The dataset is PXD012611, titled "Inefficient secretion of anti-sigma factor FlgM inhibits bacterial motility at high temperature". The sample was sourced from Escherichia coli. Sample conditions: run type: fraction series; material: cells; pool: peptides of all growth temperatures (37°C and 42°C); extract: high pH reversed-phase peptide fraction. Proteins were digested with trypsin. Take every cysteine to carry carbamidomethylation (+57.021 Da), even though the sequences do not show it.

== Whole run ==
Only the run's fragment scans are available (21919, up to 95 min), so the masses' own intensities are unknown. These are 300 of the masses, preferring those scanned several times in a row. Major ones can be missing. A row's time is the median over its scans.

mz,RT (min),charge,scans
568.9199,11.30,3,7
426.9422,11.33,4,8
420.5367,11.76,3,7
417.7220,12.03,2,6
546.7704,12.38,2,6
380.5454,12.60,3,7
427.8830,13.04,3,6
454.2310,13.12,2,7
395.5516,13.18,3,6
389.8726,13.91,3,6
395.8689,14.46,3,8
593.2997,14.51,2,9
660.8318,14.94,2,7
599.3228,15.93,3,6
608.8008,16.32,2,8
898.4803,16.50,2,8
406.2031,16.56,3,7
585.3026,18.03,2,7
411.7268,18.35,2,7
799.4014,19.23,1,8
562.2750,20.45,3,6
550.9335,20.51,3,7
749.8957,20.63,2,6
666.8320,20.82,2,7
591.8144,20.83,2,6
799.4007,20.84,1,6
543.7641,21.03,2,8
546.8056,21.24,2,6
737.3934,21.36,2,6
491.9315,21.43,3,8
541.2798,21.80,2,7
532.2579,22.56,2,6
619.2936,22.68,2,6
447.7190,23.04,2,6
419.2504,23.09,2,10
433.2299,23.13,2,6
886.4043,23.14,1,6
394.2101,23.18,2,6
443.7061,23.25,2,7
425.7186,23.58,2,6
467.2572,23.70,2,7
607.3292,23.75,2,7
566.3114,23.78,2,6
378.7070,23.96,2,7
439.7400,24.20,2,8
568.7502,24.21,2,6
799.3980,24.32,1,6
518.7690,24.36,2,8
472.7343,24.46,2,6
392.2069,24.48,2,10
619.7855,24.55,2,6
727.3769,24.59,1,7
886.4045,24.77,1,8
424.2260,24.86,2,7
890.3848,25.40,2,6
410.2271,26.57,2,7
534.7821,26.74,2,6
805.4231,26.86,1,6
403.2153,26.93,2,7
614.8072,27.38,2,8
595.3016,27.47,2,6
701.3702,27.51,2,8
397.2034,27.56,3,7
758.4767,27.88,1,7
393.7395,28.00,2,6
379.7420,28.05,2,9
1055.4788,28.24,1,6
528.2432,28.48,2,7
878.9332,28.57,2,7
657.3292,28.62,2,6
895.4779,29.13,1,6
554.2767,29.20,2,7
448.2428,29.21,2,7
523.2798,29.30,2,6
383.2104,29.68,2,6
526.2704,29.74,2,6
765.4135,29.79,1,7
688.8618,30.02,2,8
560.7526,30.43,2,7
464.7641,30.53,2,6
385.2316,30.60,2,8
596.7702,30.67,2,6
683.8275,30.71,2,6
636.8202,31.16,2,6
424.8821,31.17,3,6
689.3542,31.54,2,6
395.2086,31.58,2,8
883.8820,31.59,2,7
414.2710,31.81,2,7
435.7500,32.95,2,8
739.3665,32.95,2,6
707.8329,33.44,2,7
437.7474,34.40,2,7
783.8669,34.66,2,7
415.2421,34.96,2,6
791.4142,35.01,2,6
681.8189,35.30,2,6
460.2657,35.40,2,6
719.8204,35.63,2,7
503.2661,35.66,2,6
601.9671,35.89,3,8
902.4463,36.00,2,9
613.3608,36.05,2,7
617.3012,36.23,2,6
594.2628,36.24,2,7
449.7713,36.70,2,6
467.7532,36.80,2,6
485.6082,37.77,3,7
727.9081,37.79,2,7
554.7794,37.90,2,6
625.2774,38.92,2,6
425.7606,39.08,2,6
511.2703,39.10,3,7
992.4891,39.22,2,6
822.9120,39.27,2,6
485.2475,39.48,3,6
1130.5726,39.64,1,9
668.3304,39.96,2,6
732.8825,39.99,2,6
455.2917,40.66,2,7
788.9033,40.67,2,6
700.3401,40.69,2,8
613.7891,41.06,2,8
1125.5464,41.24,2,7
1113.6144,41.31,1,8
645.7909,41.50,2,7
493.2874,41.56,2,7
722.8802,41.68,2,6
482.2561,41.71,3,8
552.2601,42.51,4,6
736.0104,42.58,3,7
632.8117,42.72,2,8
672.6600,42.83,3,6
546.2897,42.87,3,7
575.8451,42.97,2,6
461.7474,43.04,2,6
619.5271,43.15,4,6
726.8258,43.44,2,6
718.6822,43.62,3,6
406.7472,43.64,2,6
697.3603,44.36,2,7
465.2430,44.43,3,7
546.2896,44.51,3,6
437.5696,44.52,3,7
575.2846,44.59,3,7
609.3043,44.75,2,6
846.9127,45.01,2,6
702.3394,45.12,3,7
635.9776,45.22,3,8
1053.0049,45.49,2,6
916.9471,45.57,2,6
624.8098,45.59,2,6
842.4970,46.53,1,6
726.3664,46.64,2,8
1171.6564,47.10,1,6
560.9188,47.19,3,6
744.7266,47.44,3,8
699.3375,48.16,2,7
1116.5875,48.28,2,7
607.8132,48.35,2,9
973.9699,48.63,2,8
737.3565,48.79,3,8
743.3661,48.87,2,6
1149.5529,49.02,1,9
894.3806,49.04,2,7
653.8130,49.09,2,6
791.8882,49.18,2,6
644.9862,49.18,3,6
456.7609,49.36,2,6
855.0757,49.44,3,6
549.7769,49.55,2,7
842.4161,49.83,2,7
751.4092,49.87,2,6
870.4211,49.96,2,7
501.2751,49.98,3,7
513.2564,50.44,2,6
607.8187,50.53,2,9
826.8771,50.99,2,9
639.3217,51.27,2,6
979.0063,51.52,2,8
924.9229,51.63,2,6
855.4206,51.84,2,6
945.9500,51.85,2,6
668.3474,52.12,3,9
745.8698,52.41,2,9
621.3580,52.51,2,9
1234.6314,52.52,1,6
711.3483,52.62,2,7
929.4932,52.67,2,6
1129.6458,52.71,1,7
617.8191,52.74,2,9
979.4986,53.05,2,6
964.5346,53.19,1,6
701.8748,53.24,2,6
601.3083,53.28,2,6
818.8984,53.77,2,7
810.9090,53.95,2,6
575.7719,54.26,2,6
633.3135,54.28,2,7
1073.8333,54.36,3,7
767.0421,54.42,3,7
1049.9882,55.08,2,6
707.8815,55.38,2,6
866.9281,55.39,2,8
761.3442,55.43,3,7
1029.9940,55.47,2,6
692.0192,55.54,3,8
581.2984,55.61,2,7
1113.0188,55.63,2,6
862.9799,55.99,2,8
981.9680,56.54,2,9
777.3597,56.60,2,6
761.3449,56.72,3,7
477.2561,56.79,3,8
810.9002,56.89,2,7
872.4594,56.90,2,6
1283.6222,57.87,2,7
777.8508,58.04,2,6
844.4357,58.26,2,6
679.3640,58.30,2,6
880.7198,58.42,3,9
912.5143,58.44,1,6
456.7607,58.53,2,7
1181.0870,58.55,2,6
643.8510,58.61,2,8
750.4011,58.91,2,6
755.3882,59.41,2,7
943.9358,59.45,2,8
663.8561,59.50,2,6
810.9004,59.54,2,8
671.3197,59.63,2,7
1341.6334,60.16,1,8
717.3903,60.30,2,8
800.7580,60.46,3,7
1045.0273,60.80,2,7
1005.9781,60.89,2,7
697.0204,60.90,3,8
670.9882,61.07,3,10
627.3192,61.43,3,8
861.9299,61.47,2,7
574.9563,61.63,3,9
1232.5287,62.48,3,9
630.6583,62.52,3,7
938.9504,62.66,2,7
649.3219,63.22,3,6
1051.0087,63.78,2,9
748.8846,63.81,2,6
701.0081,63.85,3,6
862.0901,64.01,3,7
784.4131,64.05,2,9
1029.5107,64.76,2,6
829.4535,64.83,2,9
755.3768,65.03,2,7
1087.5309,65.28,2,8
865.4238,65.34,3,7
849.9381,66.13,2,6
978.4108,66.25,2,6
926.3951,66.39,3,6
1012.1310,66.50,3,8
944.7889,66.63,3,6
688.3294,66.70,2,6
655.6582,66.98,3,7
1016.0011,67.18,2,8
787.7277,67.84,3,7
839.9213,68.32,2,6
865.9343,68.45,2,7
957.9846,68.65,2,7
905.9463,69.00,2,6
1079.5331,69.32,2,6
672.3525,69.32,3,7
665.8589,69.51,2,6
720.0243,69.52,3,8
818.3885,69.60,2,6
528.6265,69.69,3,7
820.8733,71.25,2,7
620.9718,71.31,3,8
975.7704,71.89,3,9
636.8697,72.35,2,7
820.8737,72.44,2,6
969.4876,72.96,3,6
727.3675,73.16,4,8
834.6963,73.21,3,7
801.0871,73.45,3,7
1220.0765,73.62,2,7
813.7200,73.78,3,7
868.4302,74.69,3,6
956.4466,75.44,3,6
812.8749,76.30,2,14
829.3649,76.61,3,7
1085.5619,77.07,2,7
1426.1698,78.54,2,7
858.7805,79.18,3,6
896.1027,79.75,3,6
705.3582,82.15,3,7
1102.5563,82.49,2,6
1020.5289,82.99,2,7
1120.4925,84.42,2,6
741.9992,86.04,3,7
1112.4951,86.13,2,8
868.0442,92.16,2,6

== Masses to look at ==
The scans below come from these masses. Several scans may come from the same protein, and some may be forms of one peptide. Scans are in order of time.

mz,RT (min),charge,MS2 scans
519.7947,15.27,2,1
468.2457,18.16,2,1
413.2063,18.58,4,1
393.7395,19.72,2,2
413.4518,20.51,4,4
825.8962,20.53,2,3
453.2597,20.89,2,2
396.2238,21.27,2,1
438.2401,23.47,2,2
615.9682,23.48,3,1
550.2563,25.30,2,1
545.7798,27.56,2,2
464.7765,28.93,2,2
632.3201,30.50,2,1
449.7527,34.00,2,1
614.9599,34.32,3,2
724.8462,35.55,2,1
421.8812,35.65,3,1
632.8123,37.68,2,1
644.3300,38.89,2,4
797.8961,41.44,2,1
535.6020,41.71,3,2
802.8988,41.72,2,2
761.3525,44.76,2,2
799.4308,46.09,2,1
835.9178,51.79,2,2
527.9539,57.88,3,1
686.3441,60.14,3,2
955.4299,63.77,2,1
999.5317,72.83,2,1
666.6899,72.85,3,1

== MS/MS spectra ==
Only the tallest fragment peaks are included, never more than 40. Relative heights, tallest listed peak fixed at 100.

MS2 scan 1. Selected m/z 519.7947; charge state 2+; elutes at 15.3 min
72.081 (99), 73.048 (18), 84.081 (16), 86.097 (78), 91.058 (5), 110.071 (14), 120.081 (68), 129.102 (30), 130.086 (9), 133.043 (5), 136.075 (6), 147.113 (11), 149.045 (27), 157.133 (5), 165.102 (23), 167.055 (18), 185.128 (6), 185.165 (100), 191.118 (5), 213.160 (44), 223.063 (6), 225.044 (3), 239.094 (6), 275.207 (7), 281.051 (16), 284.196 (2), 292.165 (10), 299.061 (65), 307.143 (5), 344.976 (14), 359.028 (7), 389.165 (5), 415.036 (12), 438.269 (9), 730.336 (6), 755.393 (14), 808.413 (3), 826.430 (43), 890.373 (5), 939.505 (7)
Peak annotations:
72.081,immonium V
84.081,immonium K-NH3
86.097,immonium L/I
129.102,y1-H2O
130.086,y1-NH3
136.075,immonium Y
147.113,y1
157.133,internal-LA-CO
185.128,internal-LA
185.165,a2
213.160,b2
275.207,y2
284.196,b3
292.165,internal-YK
389.165,internal-ATTD
438.269,y3
755.393,y6
808.413,y7-H2O
826.430,y7
939.505,y8
Suggested sequence: VLATTDYKK
Confidence: very high, 99%
Other contenders: nothing close
From: Free methionine-R-sulfoxide reductase (msrC, P76270)

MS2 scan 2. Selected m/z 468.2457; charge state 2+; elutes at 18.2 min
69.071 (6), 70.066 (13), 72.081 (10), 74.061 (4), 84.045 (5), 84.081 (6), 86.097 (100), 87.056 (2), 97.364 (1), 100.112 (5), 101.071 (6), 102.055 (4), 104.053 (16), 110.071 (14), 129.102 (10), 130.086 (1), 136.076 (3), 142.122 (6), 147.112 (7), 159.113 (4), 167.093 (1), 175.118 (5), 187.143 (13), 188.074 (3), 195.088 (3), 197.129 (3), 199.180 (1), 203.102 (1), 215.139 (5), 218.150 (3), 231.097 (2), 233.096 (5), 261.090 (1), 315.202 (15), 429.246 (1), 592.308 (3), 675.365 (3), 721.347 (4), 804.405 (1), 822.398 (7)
Peak annotations:
70.066,immonium P
74.061,immonium T
84.045,immonium E-H2O
84.081,immonium K-NH3
86.097,immonium L/I
87.056,immonium N
102.055,immonium E
129.102,y1-H2O
130.086,y1-NH3
136.076,immonium Y
147.112,y1
187.143,a2
197.129,b2-H2O
203.102,internal-TE-CO
215.139,b2
218.150,y2
231.097,internal-TE
315.202,y3
429.246,y4
592.308,y5
721.347,y6
822.398,y7
Suggested sequence: ITEYNPAK
Confidence: very high, 99%
Other contenders: nothing close
From: Probable ABC transporter periplasmic-binding protein SapA (sapA, Q47622)

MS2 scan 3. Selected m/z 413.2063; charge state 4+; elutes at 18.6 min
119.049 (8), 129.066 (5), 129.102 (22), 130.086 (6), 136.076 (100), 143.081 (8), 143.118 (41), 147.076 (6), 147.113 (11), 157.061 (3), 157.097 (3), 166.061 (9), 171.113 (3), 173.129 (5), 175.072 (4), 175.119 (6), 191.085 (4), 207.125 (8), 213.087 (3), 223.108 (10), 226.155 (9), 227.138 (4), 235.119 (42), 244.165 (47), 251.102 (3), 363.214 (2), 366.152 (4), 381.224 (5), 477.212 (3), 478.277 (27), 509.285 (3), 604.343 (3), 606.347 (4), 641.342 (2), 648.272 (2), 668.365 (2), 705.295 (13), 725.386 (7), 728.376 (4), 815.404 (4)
Peak annotations:
129.102,y1-H2O
130.086,y1-NH3
136.076,immonium Y
143.118,internal-GL-CO
147.076,internal-SS-CO
147.113,y1
157.061,internal-SS-H2O
171.113,internal-GL
175.072,internal-SS
207.125,internal-PH-CO
223.108,internal-SY-CO
226.155,y2-H2O
227.138,y2-NH3
235.119,internal-PH
244.165,y2
251.102,internal-SY
363.214,y3-H2O
366.152,internal-HGNG
381.224,y3
477.212,b4-NH3
478.277,y4
641.342,y5
648.272,b6-NH3
705.295,b7-NH3
728.376,y6
815.404,y7
Suggested sequence: QEVHGNGLSSYPHPK
Confidence: very high, 99%
Other contenders: nothing close
From: Pyruvate dehydrogenase E1 component (aceE, P0AFG9)

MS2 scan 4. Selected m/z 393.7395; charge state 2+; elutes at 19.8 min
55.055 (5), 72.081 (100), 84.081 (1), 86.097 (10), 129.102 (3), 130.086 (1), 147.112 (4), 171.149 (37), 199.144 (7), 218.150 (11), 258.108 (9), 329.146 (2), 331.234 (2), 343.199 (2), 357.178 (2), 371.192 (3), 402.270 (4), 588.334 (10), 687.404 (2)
Peak annotations:
72.081,immonium V
84.081,immonium K-NH3
86.097,immonium L/I
129.102,y1-H2O
130.086,y1-NH3
147.112,y1
171.149,a2
199.144,b2
218.150,y2
258.108,internal-ADA
331.234,y3
357.178,internal-VADA
371.192,internal-ADAI
402.270,y4
588.334,y6
687.404,y7
Suggested sequence: VVADAIAK
Confidence: very high, 99%
Other contenders: nothing close
From: Pyruvate dehydrogenase E1 component (aceE, P0AFG9)

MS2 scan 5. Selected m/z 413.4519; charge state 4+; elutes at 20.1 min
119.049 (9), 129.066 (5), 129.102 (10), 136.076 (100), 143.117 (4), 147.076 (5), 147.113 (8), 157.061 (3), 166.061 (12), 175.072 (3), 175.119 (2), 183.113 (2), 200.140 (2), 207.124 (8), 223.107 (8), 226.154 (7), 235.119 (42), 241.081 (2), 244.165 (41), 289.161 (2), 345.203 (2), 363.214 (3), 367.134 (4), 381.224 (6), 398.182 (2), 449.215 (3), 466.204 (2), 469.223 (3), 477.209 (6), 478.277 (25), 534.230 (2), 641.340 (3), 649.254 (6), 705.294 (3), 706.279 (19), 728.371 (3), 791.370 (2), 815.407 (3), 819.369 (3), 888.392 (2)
Relative to scan 3, this peptide measures about 0.98 Da heavier. The peaks in common include that scan's y1, y2, y3, y4, y5, y6 and y7.
Peak annotations:
129.102,y1-H2O
136.076,immonium Y
147.076,internal-SS-CO
147.113,y1
157.061,internal-SS-H2O
175.072,internal-SS
207.124,internal-PH-CO
226.154,y2-H2O
235.119,internal-PH
241.081,b2-NH3
244.165,y2
363.214,y3-H2O
367.134,internal-HGN(deam)G
381.224,y3
398.182,internal-YPH
477.209,b4-NH3
478.277,y4
534.230,b5-NH3
641.340,y5
649.254,b6-NH3
705.294,b7-H2O
706.279,b7-NH3
728.371,y6
815.407,y7
819.369,b8-NH3
Suggested sequence: QEVHGN(deam)GLSSYPHPK
Confidence: high, 85%
Other contenders: other, very low, 15%
From: Pyruvate dehydrogenase E1 component (aceE, P0AFG9)

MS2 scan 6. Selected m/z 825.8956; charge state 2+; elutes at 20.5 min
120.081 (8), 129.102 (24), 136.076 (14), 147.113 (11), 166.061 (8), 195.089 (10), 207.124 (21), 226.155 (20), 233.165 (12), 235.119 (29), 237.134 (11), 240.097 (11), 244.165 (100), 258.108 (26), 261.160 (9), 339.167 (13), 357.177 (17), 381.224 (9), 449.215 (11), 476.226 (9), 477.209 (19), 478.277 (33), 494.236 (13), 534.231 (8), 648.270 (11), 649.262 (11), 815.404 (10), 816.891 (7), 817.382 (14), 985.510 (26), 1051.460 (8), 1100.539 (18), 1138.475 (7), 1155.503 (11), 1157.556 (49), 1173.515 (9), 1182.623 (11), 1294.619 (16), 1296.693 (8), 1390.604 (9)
The same neutral mass as scan 5, in a different charge state and at about the same time. The peaks in common include that scan's y1, y2, y3, y4 and y7.
Peak annotations:
129.102,y1-H2O
136.076,immonium Y
147.113,y1
195.089,internal-HG
207.124,internal-PH-CO
226.155,y2-H2O
235.119,internal-PH
237.134,internal-VH
240.097,b2-H2O
244.165,y2
258.108,b2
339.167,b3-H2O
357.177,b3
381.224,y3
476.226,b4-H2O
477.209,b4-NH3
478.277,y4
494.236,b4
534.231,b5-NH3
648.270,b6-H2O
649.262,b6-NH3
815.404,y7
816.891,precursor-H2O^2+
817.382,precursor-NH3^2+
985.510,y9
1100.539,y10
1155.503,b11-H2O
1157.556,y11
1173.515,b11
1294.619,y12
1390.604,b13-NH3
Suggested sequence: QEVHGN(deam)GLSSYPHPK
Confidence: very high, 99%
Other contenders: nothing close
From: Pyruvate dehydrogenase E1 component (aceE, P0AFG9)

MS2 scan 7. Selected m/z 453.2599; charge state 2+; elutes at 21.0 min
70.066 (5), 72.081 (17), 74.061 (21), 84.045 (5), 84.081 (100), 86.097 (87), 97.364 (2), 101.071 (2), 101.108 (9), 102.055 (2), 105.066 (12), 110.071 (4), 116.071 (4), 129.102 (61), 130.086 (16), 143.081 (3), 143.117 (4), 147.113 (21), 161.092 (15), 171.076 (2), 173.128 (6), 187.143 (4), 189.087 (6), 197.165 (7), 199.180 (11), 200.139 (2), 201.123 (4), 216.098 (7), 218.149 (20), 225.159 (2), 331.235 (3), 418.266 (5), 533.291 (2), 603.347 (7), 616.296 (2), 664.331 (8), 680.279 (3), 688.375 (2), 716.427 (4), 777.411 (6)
Peak annotations:
84.081,immonium K-NH3
86.097,immonium L/I
101.108,a1
129.102,y1-H2O
130.086,y1-NH3
147.113,y1
200.139,y2-H2O
201.123,y2-NH3
218.149,y2
225.159,b2-NH3
331.235,y3
418.266,y4
533.291,y5
664.331,y6
688.375,b6
777.411,y7
Suggested sequence: KLMDSIAK
Confidence: very high, 98%
Other contenders: nothing close
From: Sec translocon accessory complex subunit YajC (yajC, P0ADZ9)

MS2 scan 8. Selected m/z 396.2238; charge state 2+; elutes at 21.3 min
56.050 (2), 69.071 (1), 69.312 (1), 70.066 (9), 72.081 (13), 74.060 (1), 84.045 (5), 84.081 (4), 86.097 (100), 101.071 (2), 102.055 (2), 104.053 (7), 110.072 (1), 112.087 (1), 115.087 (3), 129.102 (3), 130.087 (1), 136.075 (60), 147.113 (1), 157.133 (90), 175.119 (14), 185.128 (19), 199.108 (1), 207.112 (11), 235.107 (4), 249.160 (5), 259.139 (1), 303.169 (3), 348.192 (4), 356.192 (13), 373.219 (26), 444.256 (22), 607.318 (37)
Peak annotations:
70.066,immonium P
74.060,immonium T
86.097,immonium L/I
112.087,immonium R-NH3
136.075,immonium Y
157.133,a2
175.119,y1
185.128,b2
199.108,internal-PT
207.112,internal-YA-CO
235.107,internal-YA
259.139,y2-NH3
348.192,b3
356.192,y3-NH3
373.219,y3
444.256,y4
607.318,y5
Suggested sequence: ALYAPTR
Confidence: high, 95%
Other contenders: nothing close
From: Iron uptake system component EfeO (efeO, Q8XAS6)

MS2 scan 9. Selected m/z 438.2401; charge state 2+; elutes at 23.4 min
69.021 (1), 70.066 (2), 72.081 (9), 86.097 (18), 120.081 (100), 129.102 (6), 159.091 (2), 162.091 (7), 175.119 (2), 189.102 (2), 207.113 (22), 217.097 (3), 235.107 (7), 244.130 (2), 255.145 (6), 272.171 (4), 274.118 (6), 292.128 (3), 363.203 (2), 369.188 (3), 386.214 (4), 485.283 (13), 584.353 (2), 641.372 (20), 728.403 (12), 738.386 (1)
Peak annotations:
70.066,immonium P
72.081,immonium V
120.081,immonium F
175.119,y1
207.113,a2
217.097,b2-H2O
235.107,b2
244.130,internal-SGV
255.145,y2-NH3
272.171,y2
274.118,b3-H2O
292.128,b3
369.188,y3-NH3
386.214,y3
485.283,y4
584.353,y5
641.372,y6
728.403,y7
Suggested sequence: FSGVVNPR
Confidence: very high, 99%
Other contenders: nothing close
From: Flagellar L-ring protein (flgH, P0A6S1)

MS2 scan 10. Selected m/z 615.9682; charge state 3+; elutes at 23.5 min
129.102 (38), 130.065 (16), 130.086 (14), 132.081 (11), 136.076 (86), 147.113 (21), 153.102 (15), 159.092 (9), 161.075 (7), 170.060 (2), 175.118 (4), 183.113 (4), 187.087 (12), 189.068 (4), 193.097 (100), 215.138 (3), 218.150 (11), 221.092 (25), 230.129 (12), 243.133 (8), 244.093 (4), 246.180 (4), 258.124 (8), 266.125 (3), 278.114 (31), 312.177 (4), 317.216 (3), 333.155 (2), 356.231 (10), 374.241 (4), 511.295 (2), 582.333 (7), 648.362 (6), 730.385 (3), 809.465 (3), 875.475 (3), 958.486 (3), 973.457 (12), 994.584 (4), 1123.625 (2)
Peak annotations:
129.102,y1-H2O
130.086,y1-NH3
136.076,immonium Y
147.113,y1
161.075,internal-GM-CO
189.068,internal-GM
193.097,a2
221.092,b2
244.093,internal-GDA
246.180,y2
266.125,internal-HQ
278.114,b3
356.231,y3-H2O
374.241,y3
511.295,y4
582.333,y5
809.465,y7
994.584,y9
1123.625,y10
Suggested sequence: GYGMGDAAEGKNIAHQVK
Confidence: very high, 99%
Other contenders: nothing close
From: Pyruvate dehydrogenase E1 component (aceE, P0AFG9)

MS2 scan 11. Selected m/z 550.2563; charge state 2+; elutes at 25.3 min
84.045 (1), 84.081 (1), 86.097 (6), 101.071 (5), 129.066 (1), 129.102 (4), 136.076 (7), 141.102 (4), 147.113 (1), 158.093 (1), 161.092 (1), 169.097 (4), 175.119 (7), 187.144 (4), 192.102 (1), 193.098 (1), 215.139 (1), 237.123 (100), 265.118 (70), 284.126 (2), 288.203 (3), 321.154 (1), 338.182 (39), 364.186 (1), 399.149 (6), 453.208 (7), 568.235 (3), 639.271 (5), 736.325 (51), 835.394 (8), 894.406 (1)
Peak annotations:
136.076,immonium Y
141.102,internal-PA-CO
158.093,y1-NH3
169.097,internal-PA
175.119,y1
237.123,a2
265.118,b2
284.126,internal-PAD
321.154,y2-NH3
338.182,y2
364.186,b3
399.149,internal-PADD
453.208,y3
568.235,y4
639.271,y5
736.325,y6
835.394,y7
Suggested sequence: TYVPADDYR
Confidence: very high, 99%
Other contenders: nothing close
From: Pyruvate dehydrogenase E1 component (aceE, P0AFG9)

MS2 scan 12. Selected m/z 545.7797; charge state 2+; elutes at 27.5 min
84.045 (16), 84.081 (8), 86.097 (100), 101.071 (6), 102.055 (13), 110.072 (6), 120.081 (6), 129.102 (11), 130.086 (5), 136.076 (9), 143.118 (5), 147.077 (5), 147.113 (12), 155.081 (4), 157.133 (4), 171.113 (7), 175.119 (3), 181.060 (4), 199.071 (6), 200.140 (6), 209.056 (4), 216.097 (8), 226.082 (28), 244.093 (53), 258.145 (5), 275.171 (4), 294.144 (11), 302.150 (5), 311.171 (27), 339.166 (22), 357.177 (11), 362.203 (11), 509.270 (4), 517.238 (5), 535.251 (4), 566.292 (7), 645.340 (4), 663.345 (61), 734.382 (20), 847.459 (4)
Peak annotations:
84.045,immonium E-H2O
84.081,immonium K-NH3
86.097,immonium L/I
101.071,immonium Q
102.055,a1
120.081,immonium F
129.102,y1-H2O
130.086,y1-NH3
147.113,y1
155.081,internal-PG
216.097,a2
226.082,b2-H2O
244.093,b2
258.145,y2-NH3
275.171,y2
302.150,internal-PGF
339.166,b3-H2O
357.177,b3
362.203,y3
509.270,y4
517.238,internal-PGFSQ
566.292,y5
645.340,y6-H2O
663.345,y6
734.382,y7
847.459,y8
Suggested sequence: ENIAPGFSQK
Confidence: very high, 99%
Other contenders: nothing close
From: Iron uptake system component EfeO (efeO, Q8XAS6)

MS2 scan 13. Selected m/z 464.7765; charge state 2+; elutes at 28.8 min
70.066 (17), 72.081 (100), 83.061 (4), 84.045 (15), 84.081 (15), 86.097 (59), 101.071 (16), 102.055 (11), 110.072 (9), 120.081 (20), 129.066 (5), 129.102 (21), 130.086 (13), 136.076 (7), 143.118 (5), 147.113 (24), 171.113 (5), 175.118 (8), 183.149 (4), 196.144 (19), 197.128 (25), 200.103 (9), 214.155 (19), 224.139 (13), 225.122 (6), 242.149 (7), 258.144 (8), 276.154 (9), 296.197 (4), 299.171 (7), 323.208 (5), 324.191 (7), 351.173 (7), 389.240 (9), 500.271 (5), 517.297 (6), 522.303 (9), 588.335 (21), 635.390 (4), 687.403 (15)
Peak annotations:
72.081,immonium V
84.045,immonium E-H2O
84.081,immonium K-NH3
86.097,immonium L/I
101.071,a1
102.055,immonium E
129.102,y1-H2O
130.086,y1-NH3
143.118,internal-VA-CO
147.113,y1
171.113,internal-VA
200.103,internal-AQ
214.155,a2
224.139,b2-H2O
225.122,b2-NH3
242.149,b2
258.144,y2-H2O
276.154,y2
299.171,internal-VAQ
323.208,b3-H2O
324.191,b3-NH3
389.240,y3
500.271,y4-NH3
517.297,y4
522.303,b5-H2O
588.335,y5
635.390,b6-H2O
687.403,y6
Suggested sequence: QLVAQLEK
Confidence: very high, 99%
Other contenders: nothing close
From: Free methionine-R-sulfoxide reductase (msrC, P76270)

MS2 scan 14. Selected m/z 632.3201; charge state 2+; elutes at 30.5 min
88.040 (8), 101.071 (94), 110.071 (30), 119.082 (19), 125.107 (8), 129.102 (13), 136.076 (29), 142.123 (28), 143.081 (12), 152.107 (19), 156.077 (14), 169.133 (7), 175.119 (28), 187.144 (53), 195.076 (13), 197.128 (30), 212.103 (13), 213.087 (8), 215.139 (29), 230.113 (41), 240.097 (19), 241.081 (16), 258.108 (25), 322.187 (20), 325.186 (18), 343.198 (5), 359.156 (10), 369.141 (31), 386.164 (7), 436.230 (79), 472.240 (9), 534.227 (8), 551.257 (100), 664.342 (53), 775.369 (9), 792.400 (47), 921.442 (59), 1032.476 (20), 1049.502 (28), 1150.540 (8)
Peak annotations:
88.040,immonium D
101.071,immonium Q
175.119,y1
187.144,a2
197.128,b2-H2O
212.103,internal-TQ-H2O
215.139,b2
230.113,internal-TQ
240.097,internal-QE-H2O
258.108,internal-QE
322.187,y2
325.186,b3-H2O
343.198,b3
359.156,internal-TQE
386.164,internal-QEQ
436.230,y3
472.240,b4
534.227,y4-NH3
551.257,y4
664.342,y5
775.369,y6-NH3
792.400,y6
921.442,y7
1032.476,y8-NH3
1049.502,y8
1150.540,y9
Suggested sequence: LTQEQLDNFR
Confidence: very high, 99%
Other contenders: nothing close
From: Pyruvate dehydrogenase E1 component (aceE, P0AFG9)

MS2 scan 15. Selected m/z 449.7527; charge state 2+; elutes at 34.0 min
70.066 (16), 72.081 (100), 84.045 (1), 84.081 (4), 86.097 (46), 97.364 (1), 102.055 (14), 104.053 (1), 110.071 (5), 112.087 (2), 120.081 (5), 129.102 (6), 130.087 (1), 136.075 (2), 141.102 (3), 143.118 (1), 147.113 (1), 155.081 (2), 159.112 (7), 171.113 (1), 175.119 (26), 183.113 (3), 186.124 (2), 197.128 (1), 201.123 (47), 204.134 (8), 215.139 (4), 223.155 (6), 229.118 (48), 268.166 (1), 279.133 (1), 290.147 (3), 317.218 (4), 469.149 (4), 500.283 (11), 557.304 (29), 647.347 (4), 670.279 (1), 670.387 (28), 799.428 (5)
Peak annotations:
70.066,immonium P
72.081,immonium V
84.045,immonium E-H2O
86.097,immonium L/I
102.055,immonium E
112.087,immonium R-NH3
143.118,internal-IG-CO
155.081,internal-GP
171.113,internal-IG
175.119,y1
201.123,a2
229.118,b2
268.166,internal-IGP
290.147,y2
500.283,y4
557.304,y5
670.387,y6
799.428,y7
Suggested sequence: VEIGPIDR
Confidence: very high, 99%
Other contenders: nothing close
From: DNA mismatch repair protein MutS (mutS, Q9S6P8)

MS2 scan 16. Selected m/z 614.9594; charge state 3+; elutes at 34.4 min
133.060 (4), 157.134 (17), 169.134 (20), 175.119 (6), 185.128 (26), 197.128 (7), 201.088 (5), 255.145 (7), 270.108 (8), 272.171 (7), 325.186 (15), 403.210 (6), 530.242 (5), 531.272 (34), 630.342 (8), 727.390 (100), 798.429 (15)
Peak annotations:
157.134,a2
169.134,internal-PV-CO
175.119,y1
185.128,b2
197.128,internal-PV
201.088,internal-AE
255.145,y2-NH3
272.171,y2
325.186,internal-PVQ
403.210,y3
530.242,b5
531.272,y4
630.342,y5
727.390,y6
798.429,y7
Suggested sequence: LAESEASNDQAPVQMPR
Confidence: very high, 99%
Other contenders: nothing close
From: Z-ring associated protein G (zapG, P0ADW5)

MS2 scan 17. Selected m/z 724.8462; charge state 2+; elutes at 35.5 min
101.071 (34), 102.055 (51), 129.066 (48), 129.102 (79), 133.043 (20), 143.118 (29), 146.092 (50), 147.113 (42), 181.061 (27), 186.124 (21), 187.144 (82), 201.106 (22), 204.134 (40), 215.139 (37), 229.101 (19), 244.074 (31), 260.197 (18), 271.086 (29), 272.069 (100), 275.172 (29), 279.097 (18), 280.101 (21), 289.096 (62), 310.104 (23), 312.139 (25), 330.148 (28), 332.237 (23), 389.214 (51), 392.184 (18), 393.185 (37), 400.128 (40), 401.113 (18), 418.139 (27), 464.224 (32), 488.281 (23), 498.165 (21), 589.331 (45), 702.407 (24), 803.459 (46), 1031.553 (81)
Peak annotations:
101.071,a1
102.055,immonium E
129.066,internal-AG
129.102,y1-H2O
133.043,immonium C(cam)
147.113,y1
186.124,y2-H2O
187.144,internal-TI-CO
201.106,internal-PM-CO
204.134,y2
215.139,internal-TI
229.101,internal-PM
271.086,b2-H2O
272.069,b2-NH3
275.172,y3
289.096,b2
312.139,internal-PMT-H2O
330.148,internal-PMT
389.214,y4
400.128,b3-H2O
401.113,b3-NH3
418.139,b3
488.281,y5
498.165,b4-NH3
589.331,y6
702.407,y7
803.459,y8
1031.553,y10
Suggested sequence: QCEPMTITVNAGK
Confidence: very high, 99%
Other contenders: nothing close
From: Iron uptake system component EfeO (efeO, Q8XAS6)

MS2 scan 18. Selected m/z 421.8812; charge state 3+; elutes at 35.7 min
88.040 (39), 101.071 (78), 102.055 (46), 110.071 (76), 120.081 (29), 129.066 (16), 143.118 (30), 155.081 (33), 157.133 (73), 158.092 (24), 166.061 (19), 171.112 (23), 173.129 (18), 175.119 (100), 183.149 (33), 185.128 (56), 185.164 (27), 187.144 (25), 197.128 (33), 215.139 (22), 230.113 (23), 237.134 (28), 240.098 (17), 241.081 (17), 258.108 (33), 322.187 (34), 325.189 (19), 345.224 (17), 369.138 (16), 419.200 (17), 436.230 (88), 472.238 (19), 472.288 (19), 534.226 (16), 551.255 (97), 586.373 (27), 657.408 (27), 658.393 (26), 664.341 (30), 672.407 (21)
The same neutral mass as scan 14, in a different charge state, but 5 min later. The peaks in common include scan 14's b2, b4, y1, y2, y3, y4 and y5.
Peak annotations:
88.040,immonium D
101.071,immonium Q
102.055,immonium E
120.081,immonium F
158.092,y1-NH3
175.119,y1
187.144,a2
197.128,b2-H2O
215.139,b2
322.187,y2
325.189,b3-H2O
419.200,y3-NH3
436.230,y3
472.238,b4
534.226,y4-NH3
551.255,y4
664.341,y5
Suggested sequence: LTQEQLDNFR
Confidence: very high, 99%
Other contenders: nothing close
From: Pyruvate dehydrogenase E1 component (aceE, P0AFG9)

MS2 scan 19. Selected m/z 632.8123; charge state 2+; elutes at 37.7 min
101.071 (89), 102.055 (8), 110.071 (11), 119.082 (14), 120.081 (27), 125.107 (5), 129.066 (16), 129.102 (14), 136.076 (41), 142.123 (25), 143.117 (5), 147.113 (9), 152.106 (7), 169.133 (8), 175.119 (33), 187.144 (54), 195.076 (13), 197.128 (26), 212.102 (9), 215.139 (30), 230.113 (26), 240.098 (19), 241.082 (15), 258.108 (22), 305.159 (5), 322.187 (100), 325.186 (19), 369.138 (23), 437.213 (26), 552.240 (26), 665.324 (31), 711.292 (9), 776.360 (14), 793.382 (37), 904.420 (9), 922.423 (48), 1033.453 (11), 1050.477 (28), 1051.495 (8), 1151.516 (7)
Against scan 14, the neutral mass is about 0.98 Da heavier. The peaks in common include that scan's b2, y1 and y2. Moved by the same mass: that scan's y3 to 437.213, y4 to 552.240, y5 to 665.324, y6 to 793.382, y7 to 922.423.
Peak annotations:
101.071,immonium Q
102.055,immonium E
120.081,immonium F
175.119,y1
187.144,a2
197.128,b2-H2O
212.102,internal-TQ-H2O
215.139,b2
230.113,internal-TQ
240.098,internal-QE-H2O
258.108,internal-QE
305.159,y2-NH3
322.187,y2
325.186,b3-H2O
437.213,y3
552.240,y4
665.324,y5
776.360,y6-NH3
793.382,y6
904.420,y7-H2O
922.423,y7
1033.453,y8-NH3
1050.477,y8
Suggested sequence: LTQEQLDN(deam)FR
Confidence: very high, 99%
Other contenders: nothing close
From: Pyruvate dehydrogenase E1 component (aceE, P0AFG9)

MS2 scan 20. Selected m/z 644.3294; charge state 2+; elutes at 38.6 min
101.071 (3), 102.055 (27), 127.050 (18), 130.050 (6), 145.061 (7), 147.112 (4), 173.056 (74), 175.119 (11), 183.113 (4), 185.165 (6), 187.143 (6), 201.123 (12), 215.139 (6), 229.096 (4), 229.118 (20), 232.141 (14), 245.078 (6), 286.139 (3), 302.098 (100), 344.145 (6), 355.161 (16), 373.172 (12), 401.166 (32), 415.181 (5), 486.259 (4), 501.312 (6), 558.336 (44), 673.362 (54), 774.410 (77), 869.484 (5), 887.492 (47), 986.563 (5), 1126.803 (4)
Peak annotations:
102.055,immonium E
145.061,a2
173.056,b2
175.119,y1
187.143,internal-LT-CO
201.123,internal-EV-CO
215.139,internal-LT
229.118,internal-EV
232.141,y2
245.078,internal-DE
302.098,b3
344.145,internal-DEV
373.172,a4
401.166,b4
501.312,y5
558.336,y6
673.362,y7
774.410,y8
869.484,y9-H2O
887.492,y9
986.563,y10
Suggested sequence: GDEVLTN(deam)GGLVGR
Confidence: very high, 99%
Other contenders: nothing close
From: Sec translocon accessory complex subunit YajC (yajC, P0ADZ9)

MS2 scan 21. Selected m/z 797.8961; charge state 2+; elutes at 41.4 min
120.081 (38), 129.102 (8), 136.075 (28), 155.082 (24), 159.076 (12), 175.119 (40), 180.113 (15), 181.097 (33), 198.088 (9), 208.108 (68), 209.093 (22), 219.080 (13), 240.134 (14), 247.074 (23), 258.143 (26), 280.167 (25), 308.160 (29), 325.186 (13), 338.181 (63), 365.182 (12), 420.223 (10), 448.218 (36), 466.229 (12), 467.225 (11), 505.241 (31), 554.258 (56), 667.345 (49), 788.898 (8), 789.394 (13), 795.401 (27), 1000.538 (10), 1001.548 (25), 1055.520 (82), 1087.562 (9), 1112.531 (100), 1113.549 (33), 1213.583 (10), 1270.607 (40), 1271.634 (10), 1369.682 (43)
Peak annotations:
136.075,immonium Y
155.082,internal-GP
159.076,internal-GT
175.119,y1
208.108,b2-H2O
209.093,b2-NH3
240.134,internal-VGT-H2O
258.143,internal-VGT
308.160,b3-NH3
325.186,b3
338.181,y2
365.182,b4-NH3
466.229,b5-NH3
467.225,y3
554.258,y4
667.345,y5
788.898,precursor-H2O^2+
789.394,precursor-NH3^2+
795.401,y6
1055.520,y8
1112.531,y9
1213.583,y10
1270.607,y11
1369.682,y12
Suggested sequence: QPVGTGPYQLSEYR
Confidence: very high, 99%
Other contenders: nothing close
From: Probable ABC transporter periplasmic-binding protein SapA (sapA, Q47622)

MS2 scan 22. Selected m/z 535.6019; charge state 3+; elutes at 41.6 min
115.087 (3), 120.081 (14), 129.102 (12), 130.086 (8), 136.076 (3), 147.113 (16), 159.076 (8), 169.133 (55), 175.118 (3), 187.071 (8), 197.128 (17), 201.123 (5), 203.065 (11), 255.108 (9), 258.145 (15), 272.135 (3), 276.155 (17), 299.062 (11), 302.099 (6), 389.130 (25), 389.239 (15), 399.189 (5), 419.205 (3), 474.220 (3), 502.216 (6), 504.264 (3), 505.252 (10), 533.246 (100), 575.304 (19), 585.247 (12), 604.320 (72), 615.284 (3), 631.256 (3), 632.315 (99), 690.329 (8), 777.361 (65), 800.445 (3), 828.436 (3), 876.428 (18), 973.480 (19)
Peak annotations:
120.081,immonium F
129.102,y1-H2O
130.086,y1-NH3
147.113,y1
159.076,internal-DA-CO
169.133,internal-VP-CO
187.071,internal-DA
197.128,internal-VP
203.065,internal-SD
255.108,b2-NH3
258.145,y2-H2O
272.135,b2
276.155,y2
302.099,internal-DAD
389.130,internal-SDAD
389.239,y3
399.189,internal-PVSD
419.205,b3
504.264,y4
505.252,a4
533.246,b4
575.304,y5
585.247,internal-PVSDAD
604.320,a5
615.284,b5-NH3
632.315,b5
690.329,y6
777.361,y7
800.445,a7
828.436,b7
876.428,y8
973.480,y9
Suggested sequence: DRFNVPVSDADIEK
Confidence: very high, 99%
Other contenders: nothing close
From: Pyruvate dehydrogenase E1 component (aceE, P0AFG9)

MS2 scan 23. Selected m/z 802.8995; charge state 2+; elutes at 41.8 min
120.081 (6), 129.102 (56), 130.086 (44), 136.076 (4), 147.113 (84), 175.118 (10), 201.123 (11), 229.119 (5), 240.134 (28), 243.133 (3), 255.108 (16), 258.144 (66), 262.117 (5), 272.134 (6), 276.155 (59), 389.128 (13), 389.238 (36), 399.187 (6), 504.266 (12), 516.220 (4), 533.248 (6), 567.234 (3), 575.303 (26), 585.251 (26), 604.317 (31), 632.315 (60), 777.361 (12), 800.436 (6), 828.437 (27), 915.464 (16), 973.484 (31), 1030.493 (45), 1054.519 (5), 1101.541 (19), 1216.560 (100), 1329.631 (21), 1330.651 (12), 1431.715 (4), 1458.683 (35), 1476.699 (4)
Same neutral mass as scan 22, at another charge and at about the same time. Shared peaks include scan 22's b7, y1, y2, y3, y4, y5, y7 and y9.
Peak annotations:
120.081,immonium F
129.102,y1-H2O
130.086,y1-NH3
147.113,y1
201.123,internal-DI-CO
229.119,internal-DI
243.133,internal-IE
255.108,b2-NH3
258.144,y2-H2O
262.117,internal-FN
272.134,b2
276.155,y2
389.128,internal-SDAD
389.238,y3
399.187,internal-PVSD
504.266,y4
516.220,b4-NH3
533.248,b4
575.303,y5
585.251,internal-PVSDAD
604.317,a5
632.315,b5
777.361,y7
800.436,a7
828.437,b7
915.464,b8
973.484,y9
1030.493,b9
1101.541,b10
1216.560,b11
1329.631,b12
1458.683,b13
Suggested sequence: DRFNVPVSDADIEK
Confidence: very high, 99%
Other contenders: nothing close
From: Pyruvate dehydrogenase E1 component (aceE, P0AFG9)

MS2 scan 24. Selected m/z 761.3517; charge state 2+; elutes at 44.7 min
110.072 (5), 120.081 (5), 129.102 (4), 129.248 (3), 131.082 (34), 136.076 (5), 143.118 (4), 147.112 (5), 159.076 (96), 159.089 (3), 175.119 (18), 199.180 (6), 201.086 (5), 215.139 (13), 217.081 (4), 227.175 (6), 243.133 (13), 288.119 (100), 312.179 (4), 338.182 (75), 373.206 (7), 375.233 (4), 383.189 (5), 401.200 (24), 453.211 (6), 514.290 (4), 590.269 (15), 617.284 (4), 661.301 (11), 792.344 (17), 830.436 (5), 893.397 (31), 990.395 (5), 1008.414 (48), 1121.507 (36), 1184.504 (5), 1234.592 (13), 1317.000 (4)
Peak annotations:
110.072,immonium H
131.082,a2
136.076,immonium Y
159.076,b2
175.119,y1
199.180,internal-LL-CO
201.086,internal-AE
215.139,internal-EL-CO
217.081,internal-DT
227.175,internal-LL
243.133,internal-EL
288.119,b3
338.182,y2
373.206,a4
383.189,b4-H2O
401.200,b4
453.211,y3
514.290,b5
590.269,y4
661.301,y5
792.344,y6
893.397,y7
990.395,y8-H2O
1008.414,y8
1121.507,y9
1184.504,b11
1234.592,y10
Suggested sequence: SAELLDTMAHDYR
Confidence: very high, 99%
Other contenders: nothing close
From: Z-ring associated protein G (zapG, P0ADW5)

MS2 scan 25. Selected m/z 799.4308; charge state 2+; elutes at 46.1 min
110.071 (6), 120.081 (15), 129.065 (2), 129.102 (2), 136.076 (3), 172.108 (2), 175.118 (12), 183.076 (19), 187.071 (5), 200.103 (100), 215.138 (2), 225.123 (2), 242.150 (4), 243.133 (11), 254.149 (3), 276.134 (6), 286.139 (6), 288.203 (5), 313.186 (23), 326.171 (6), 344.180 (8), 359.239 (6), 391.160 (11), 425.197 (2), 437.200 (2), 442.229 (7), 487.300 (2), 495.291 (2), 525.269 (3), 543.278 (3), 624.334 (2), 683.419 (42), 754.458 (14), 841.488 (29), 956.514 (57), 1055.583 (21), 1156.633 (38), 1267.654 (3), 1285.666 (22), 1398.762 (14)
Peak annotations:
172.108,a2
175.118,y1
183.076,b2-NH3
200.103,b2
215.138,internal-LE-CO
225.123,internal-LE-H2O
242.150,internal-QL
243.133,internal-LE
288.203,y2
313.186,b3
326.171,internal-LET-H2O
344.180,internal-LET
359.239,y3
425.197,b4-NH3
442.229,b4
487.300,y4
525.269,b5-H2O
543.278,b5
624.334,b6-H2O
683.419,y6
754.458,y7
841.488,y8
956.514,y9
1055.583,y10
1156.633,y11
1267.654,y12-H2O
1285.666,y12
1398.762,y13
Suggested sequence: AQLETVDSAPVQALR
Confidence: very high, 99%
Other contenders: nothing close
From: DNA mismatch repair protein MutS (mutS, Q9S6P8)

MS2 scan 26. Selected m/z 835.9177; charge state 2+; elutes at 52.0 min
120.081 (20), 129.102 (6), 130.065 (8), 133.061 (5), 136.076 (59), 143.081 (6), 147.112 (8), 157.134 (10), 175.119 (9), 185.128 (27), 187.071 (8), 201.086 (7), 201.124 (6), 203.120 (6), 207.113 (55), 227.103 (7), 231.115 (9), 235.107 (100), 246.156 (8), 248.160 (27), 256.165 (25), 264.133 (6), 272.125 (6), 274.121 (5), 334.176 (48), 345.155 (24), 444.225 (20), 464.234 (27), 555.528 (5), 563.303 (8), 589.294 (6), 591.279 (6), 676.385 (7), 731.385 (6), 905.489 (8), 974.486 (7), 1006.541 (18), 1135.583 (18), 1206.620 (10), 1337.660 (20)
Peak annotations:
129.102,y1-H2O
136.076,immonium Y
147.112,y1
201.086,internal-AE
201.124,internal-VT
203.120,internal-VM-CO
207.113,a2
231.115,internal-VM
235.107,b2
248.160,y2
334.176,b3
464.234,y4
563.303,y5
676.385,y6
905.489,y8
1006.541,y9
1135.583,y10
1206.620,y11
1337.660,y12
Suggested sequence: AYVMAETTQLVTDTK
Confidence: very high, 99%
Other contenders: nothing close
From: Iron uptake system component EfeO (efeO, Q8XAS6)

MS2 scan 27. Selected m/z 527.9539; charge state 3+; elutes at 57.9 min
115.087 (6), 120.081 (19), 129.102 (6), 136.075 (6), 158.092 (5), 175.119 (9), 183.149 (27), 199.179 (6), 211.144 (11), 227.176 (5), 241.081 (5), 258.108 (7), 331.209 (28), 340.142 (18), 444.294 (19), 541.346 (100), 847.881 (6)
Peak annotations:
158.092,y1-NH3
175.119,y1
183.149,internal-LP-CO
199.179,a2
211.144,internal-LP
227.176,b2
258.108,internal-QE
331.209,y3
444.294,y4
541.346,y5
Suggested sequence: LLQEEEEGLPLVGR
Confidence: high, 90%
Other contenders: nothing close
From: LexA repressor (lexA, P0A7C4)

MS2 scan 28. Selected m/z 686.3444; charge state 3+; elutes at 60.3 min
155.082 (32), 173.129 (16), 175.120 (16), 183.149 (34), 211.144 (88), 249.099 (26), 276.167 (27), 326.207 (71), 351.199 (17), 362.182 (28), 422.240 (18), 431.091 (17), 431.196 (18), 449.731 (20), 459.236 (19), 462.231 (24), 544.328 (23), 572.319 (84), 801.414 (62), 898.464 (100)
Peak annotations:
173.129,a2
175.120,y1
276.167,y2
431.196,internal-PGFE
449.731,y8^2+
462.231,y4
801.414,y7
898.464,y8
Suggested sequence: ISLEQGTPGFEPPLEGETR
Confidence: high, 90%
Other contenders: nothing close
From: Uncharacterized isomerase YddE (yddE, P58292)

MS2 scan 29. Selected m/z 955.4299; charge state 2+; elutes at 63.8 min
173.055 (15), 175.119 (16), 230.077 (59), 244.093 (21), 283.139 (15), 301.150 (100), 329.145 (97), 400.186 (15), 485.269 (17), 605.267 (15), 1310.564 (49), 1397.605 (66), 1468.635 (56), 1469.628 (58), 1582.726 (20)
Peak annotations:
173.055,b2
175.119,y1
230.077,b3
244.093,internal-NE
301.150,a4
329.145,b4
605.267,y4
1310.564,y10
1397.605,y11
1468.635,y12
1469.628,y12 isotope
Suggested sequence: DGGVIASGYNEELDEWR
Confidence: very high, 99%
Other contenders: nothing close
From: DNA mismatch repair protein MutS (mutS, Q9S6P8)

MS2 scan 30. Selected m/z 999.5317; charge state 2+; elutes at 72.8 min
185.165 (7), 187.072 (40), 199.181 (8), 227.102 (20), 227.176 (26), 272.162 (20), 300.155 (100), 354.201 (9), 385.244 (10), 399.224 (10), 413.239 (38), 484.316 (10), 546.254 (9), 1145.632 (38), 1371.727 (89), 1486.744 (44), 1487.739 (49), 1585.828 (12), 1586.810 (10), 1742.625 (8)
Peak annotations:
187.072,b2
199.181,internal-LL-CO
227.102,internal-PE
227.176,internal-LL
272.162,a3
300.155,b3
385.244,a4
413.239,b4
1145.632,y9
1371.727,y11
1486.744,y12
1487.739,y12 isotope
1585.828,y13
Suggested sequence: GELLVDPEPVLLQEYQR
Confidence: high, 90%
Other contenders: nothing close
From: Phosphoenolpyruvate-dependent phosphotransferase system (ptsP, P37177)

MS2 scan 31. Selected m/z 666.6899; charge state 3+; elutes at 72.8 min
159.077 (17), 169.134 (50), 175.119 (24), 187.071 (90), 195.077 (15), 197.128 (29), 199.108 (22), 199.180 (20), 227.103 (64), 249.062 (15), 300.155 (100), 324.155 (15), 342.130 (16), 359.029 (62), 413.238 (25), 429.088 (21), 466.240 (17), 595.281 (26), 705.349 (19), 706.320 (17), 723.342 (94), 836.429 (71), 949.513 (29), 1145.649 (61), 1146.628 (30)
Same neutral mass as scan 30, in a different charge state and at about the same time. The peaks in common include scan 30's b2, b3 and b4.
Peak annotations:
159.077,a2
169.134,internal-PV-CO
175.119,y1
187.071,b2
197.128,internal-PV
199.108,internal-PE-CO
227.103,internal-PE
300.155,b3
324.155,internal-PEP
342.130,internal-DPE
413.238,b4
466.240,y3
595.281,y4
706.320,y5-NH3
723.342,y5
836.429,y6
949.513,y7
Suggested sequence: GELLVDPEPVLLQEYQR
Confidence: very high, 99%
Other contenders: nothing close
From: Phosphoenolpyruvate-dependent phosphotransferase system (ptsP, P37177)

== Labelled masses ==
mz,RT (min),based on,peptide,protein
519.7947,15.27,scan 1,VLATTDYKK,msrC
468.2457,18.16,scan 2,ITEYNPAK,sapA
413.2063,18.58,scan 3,QEVHGNGLSSYPHPK,aceE
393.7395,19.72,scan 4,VVADAIAK,aceE
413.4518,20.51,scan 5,QEVHGN(deam)GLSSYPHPK,aceE
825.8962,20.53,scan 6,QEVHGN(deam)GLSSYPHPK,aceE
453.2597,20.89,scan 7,KLMDSIAK,yajC
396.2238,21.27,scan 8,ALYAPTR,efeO
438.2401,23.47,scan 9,FSGVVNPR,flgH
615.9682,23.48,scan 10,GYGMGDAAEGKNIAHQVK,aceE
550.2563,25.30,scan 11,TYVPADDYR,aceE
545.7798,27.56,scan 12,ENIAPGFSQK,efeO
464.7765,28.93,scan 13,QLVAQLEK,msrC
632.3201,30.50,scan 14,LTQEQLDNFR,aceE
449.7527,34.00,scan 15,VEIGPIDR,mutS
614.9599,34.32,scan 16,LAESEASNDQAPVQMPR,zapG
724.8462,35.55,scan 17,QCEPMTITVNAGK,efeO
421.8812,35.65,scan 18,LTQEQLDNFR,aceE
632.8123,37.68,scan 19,LTQEQLDN(deam)FR,aceE
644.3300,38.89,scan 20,GDEVLTN(deam)GGLVGR,yajC
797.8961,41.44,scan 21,QPVGTGPYQLSEYR,sapA
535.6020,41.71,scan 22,DRFNVPVSDADIEK,aceE
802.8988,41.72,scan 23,DRFNVPVSDADIEK,aceE
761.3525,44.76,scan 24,SAELLDTMAHDYR,zapG
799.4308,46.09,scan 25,AQLETVDSAPVQALR,mutS
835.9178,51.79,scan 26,AYVMAETTQLVTDTK,efeO
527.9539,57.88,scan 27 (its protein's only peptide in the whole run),LLQEEEEGLPLVGR,lexA (rests on one peptide)
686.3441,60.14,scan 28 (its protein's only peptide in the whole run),ISLEQGTPGFEPPLEGETR,yddE (rests on one peptide)
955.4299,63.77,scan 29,DGGVIASGYNEELDEWR,mutS
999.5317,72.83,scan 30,GELLVDPEPVLLQEYQR,ptsP
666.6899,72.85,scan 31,GELLVDPEPVLLQEYQR,ptsP

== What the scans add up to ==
- Scans 1 and 13: 2 peptides of Free methionine-R-sulfoxide reductase (msrC, P76270). These scans cover residues 142-158 of its 165 residues.
- Scans 2 and 21: 2 peptides of Probable ABC transporter periplasmic-binding protein SapA (sapA, Q47622). These scans cover residues 211-224 and 356-363 of its 547 residues.
- Scans 3, 4, 5, 6, 10, 11, 14, 18, 19, 22 and 23: 6 peptides of Pyruvate dehydrogenase E1 component (aceE, P0AFG9). These scans cover residues 158-182, 394-411, 423-436, 814-822 and 867-874 of its 887 residues.
- Scans 7 and 20: 2 peptides of Sec translocon accessory complex subunit YajC (yajC, P0ADZ9). These scans cover residues 51-71 of its 110 residues.
- Scans 8, 12, 17 and 26: 4 peptides of Iron uptake system component EfeO (efeO, Q8XAS6). These scans cover residues 40-52, 80-89, 141-155 and 171-177 of its 375 residues.
- Scans 15, 25 and 29: 3 peptides of DNA mismatch repair protein MutS (mutS, Q9S6P8). These scans cover residues 380-394, 421-437 and 645-652 of its 853 residues.
- Scans 16 and 24: 2 peptides of Z-ring associated protein G (zapG, P0ADW5). These scans cover residues 59-71 and 99-115 of its 132 residues.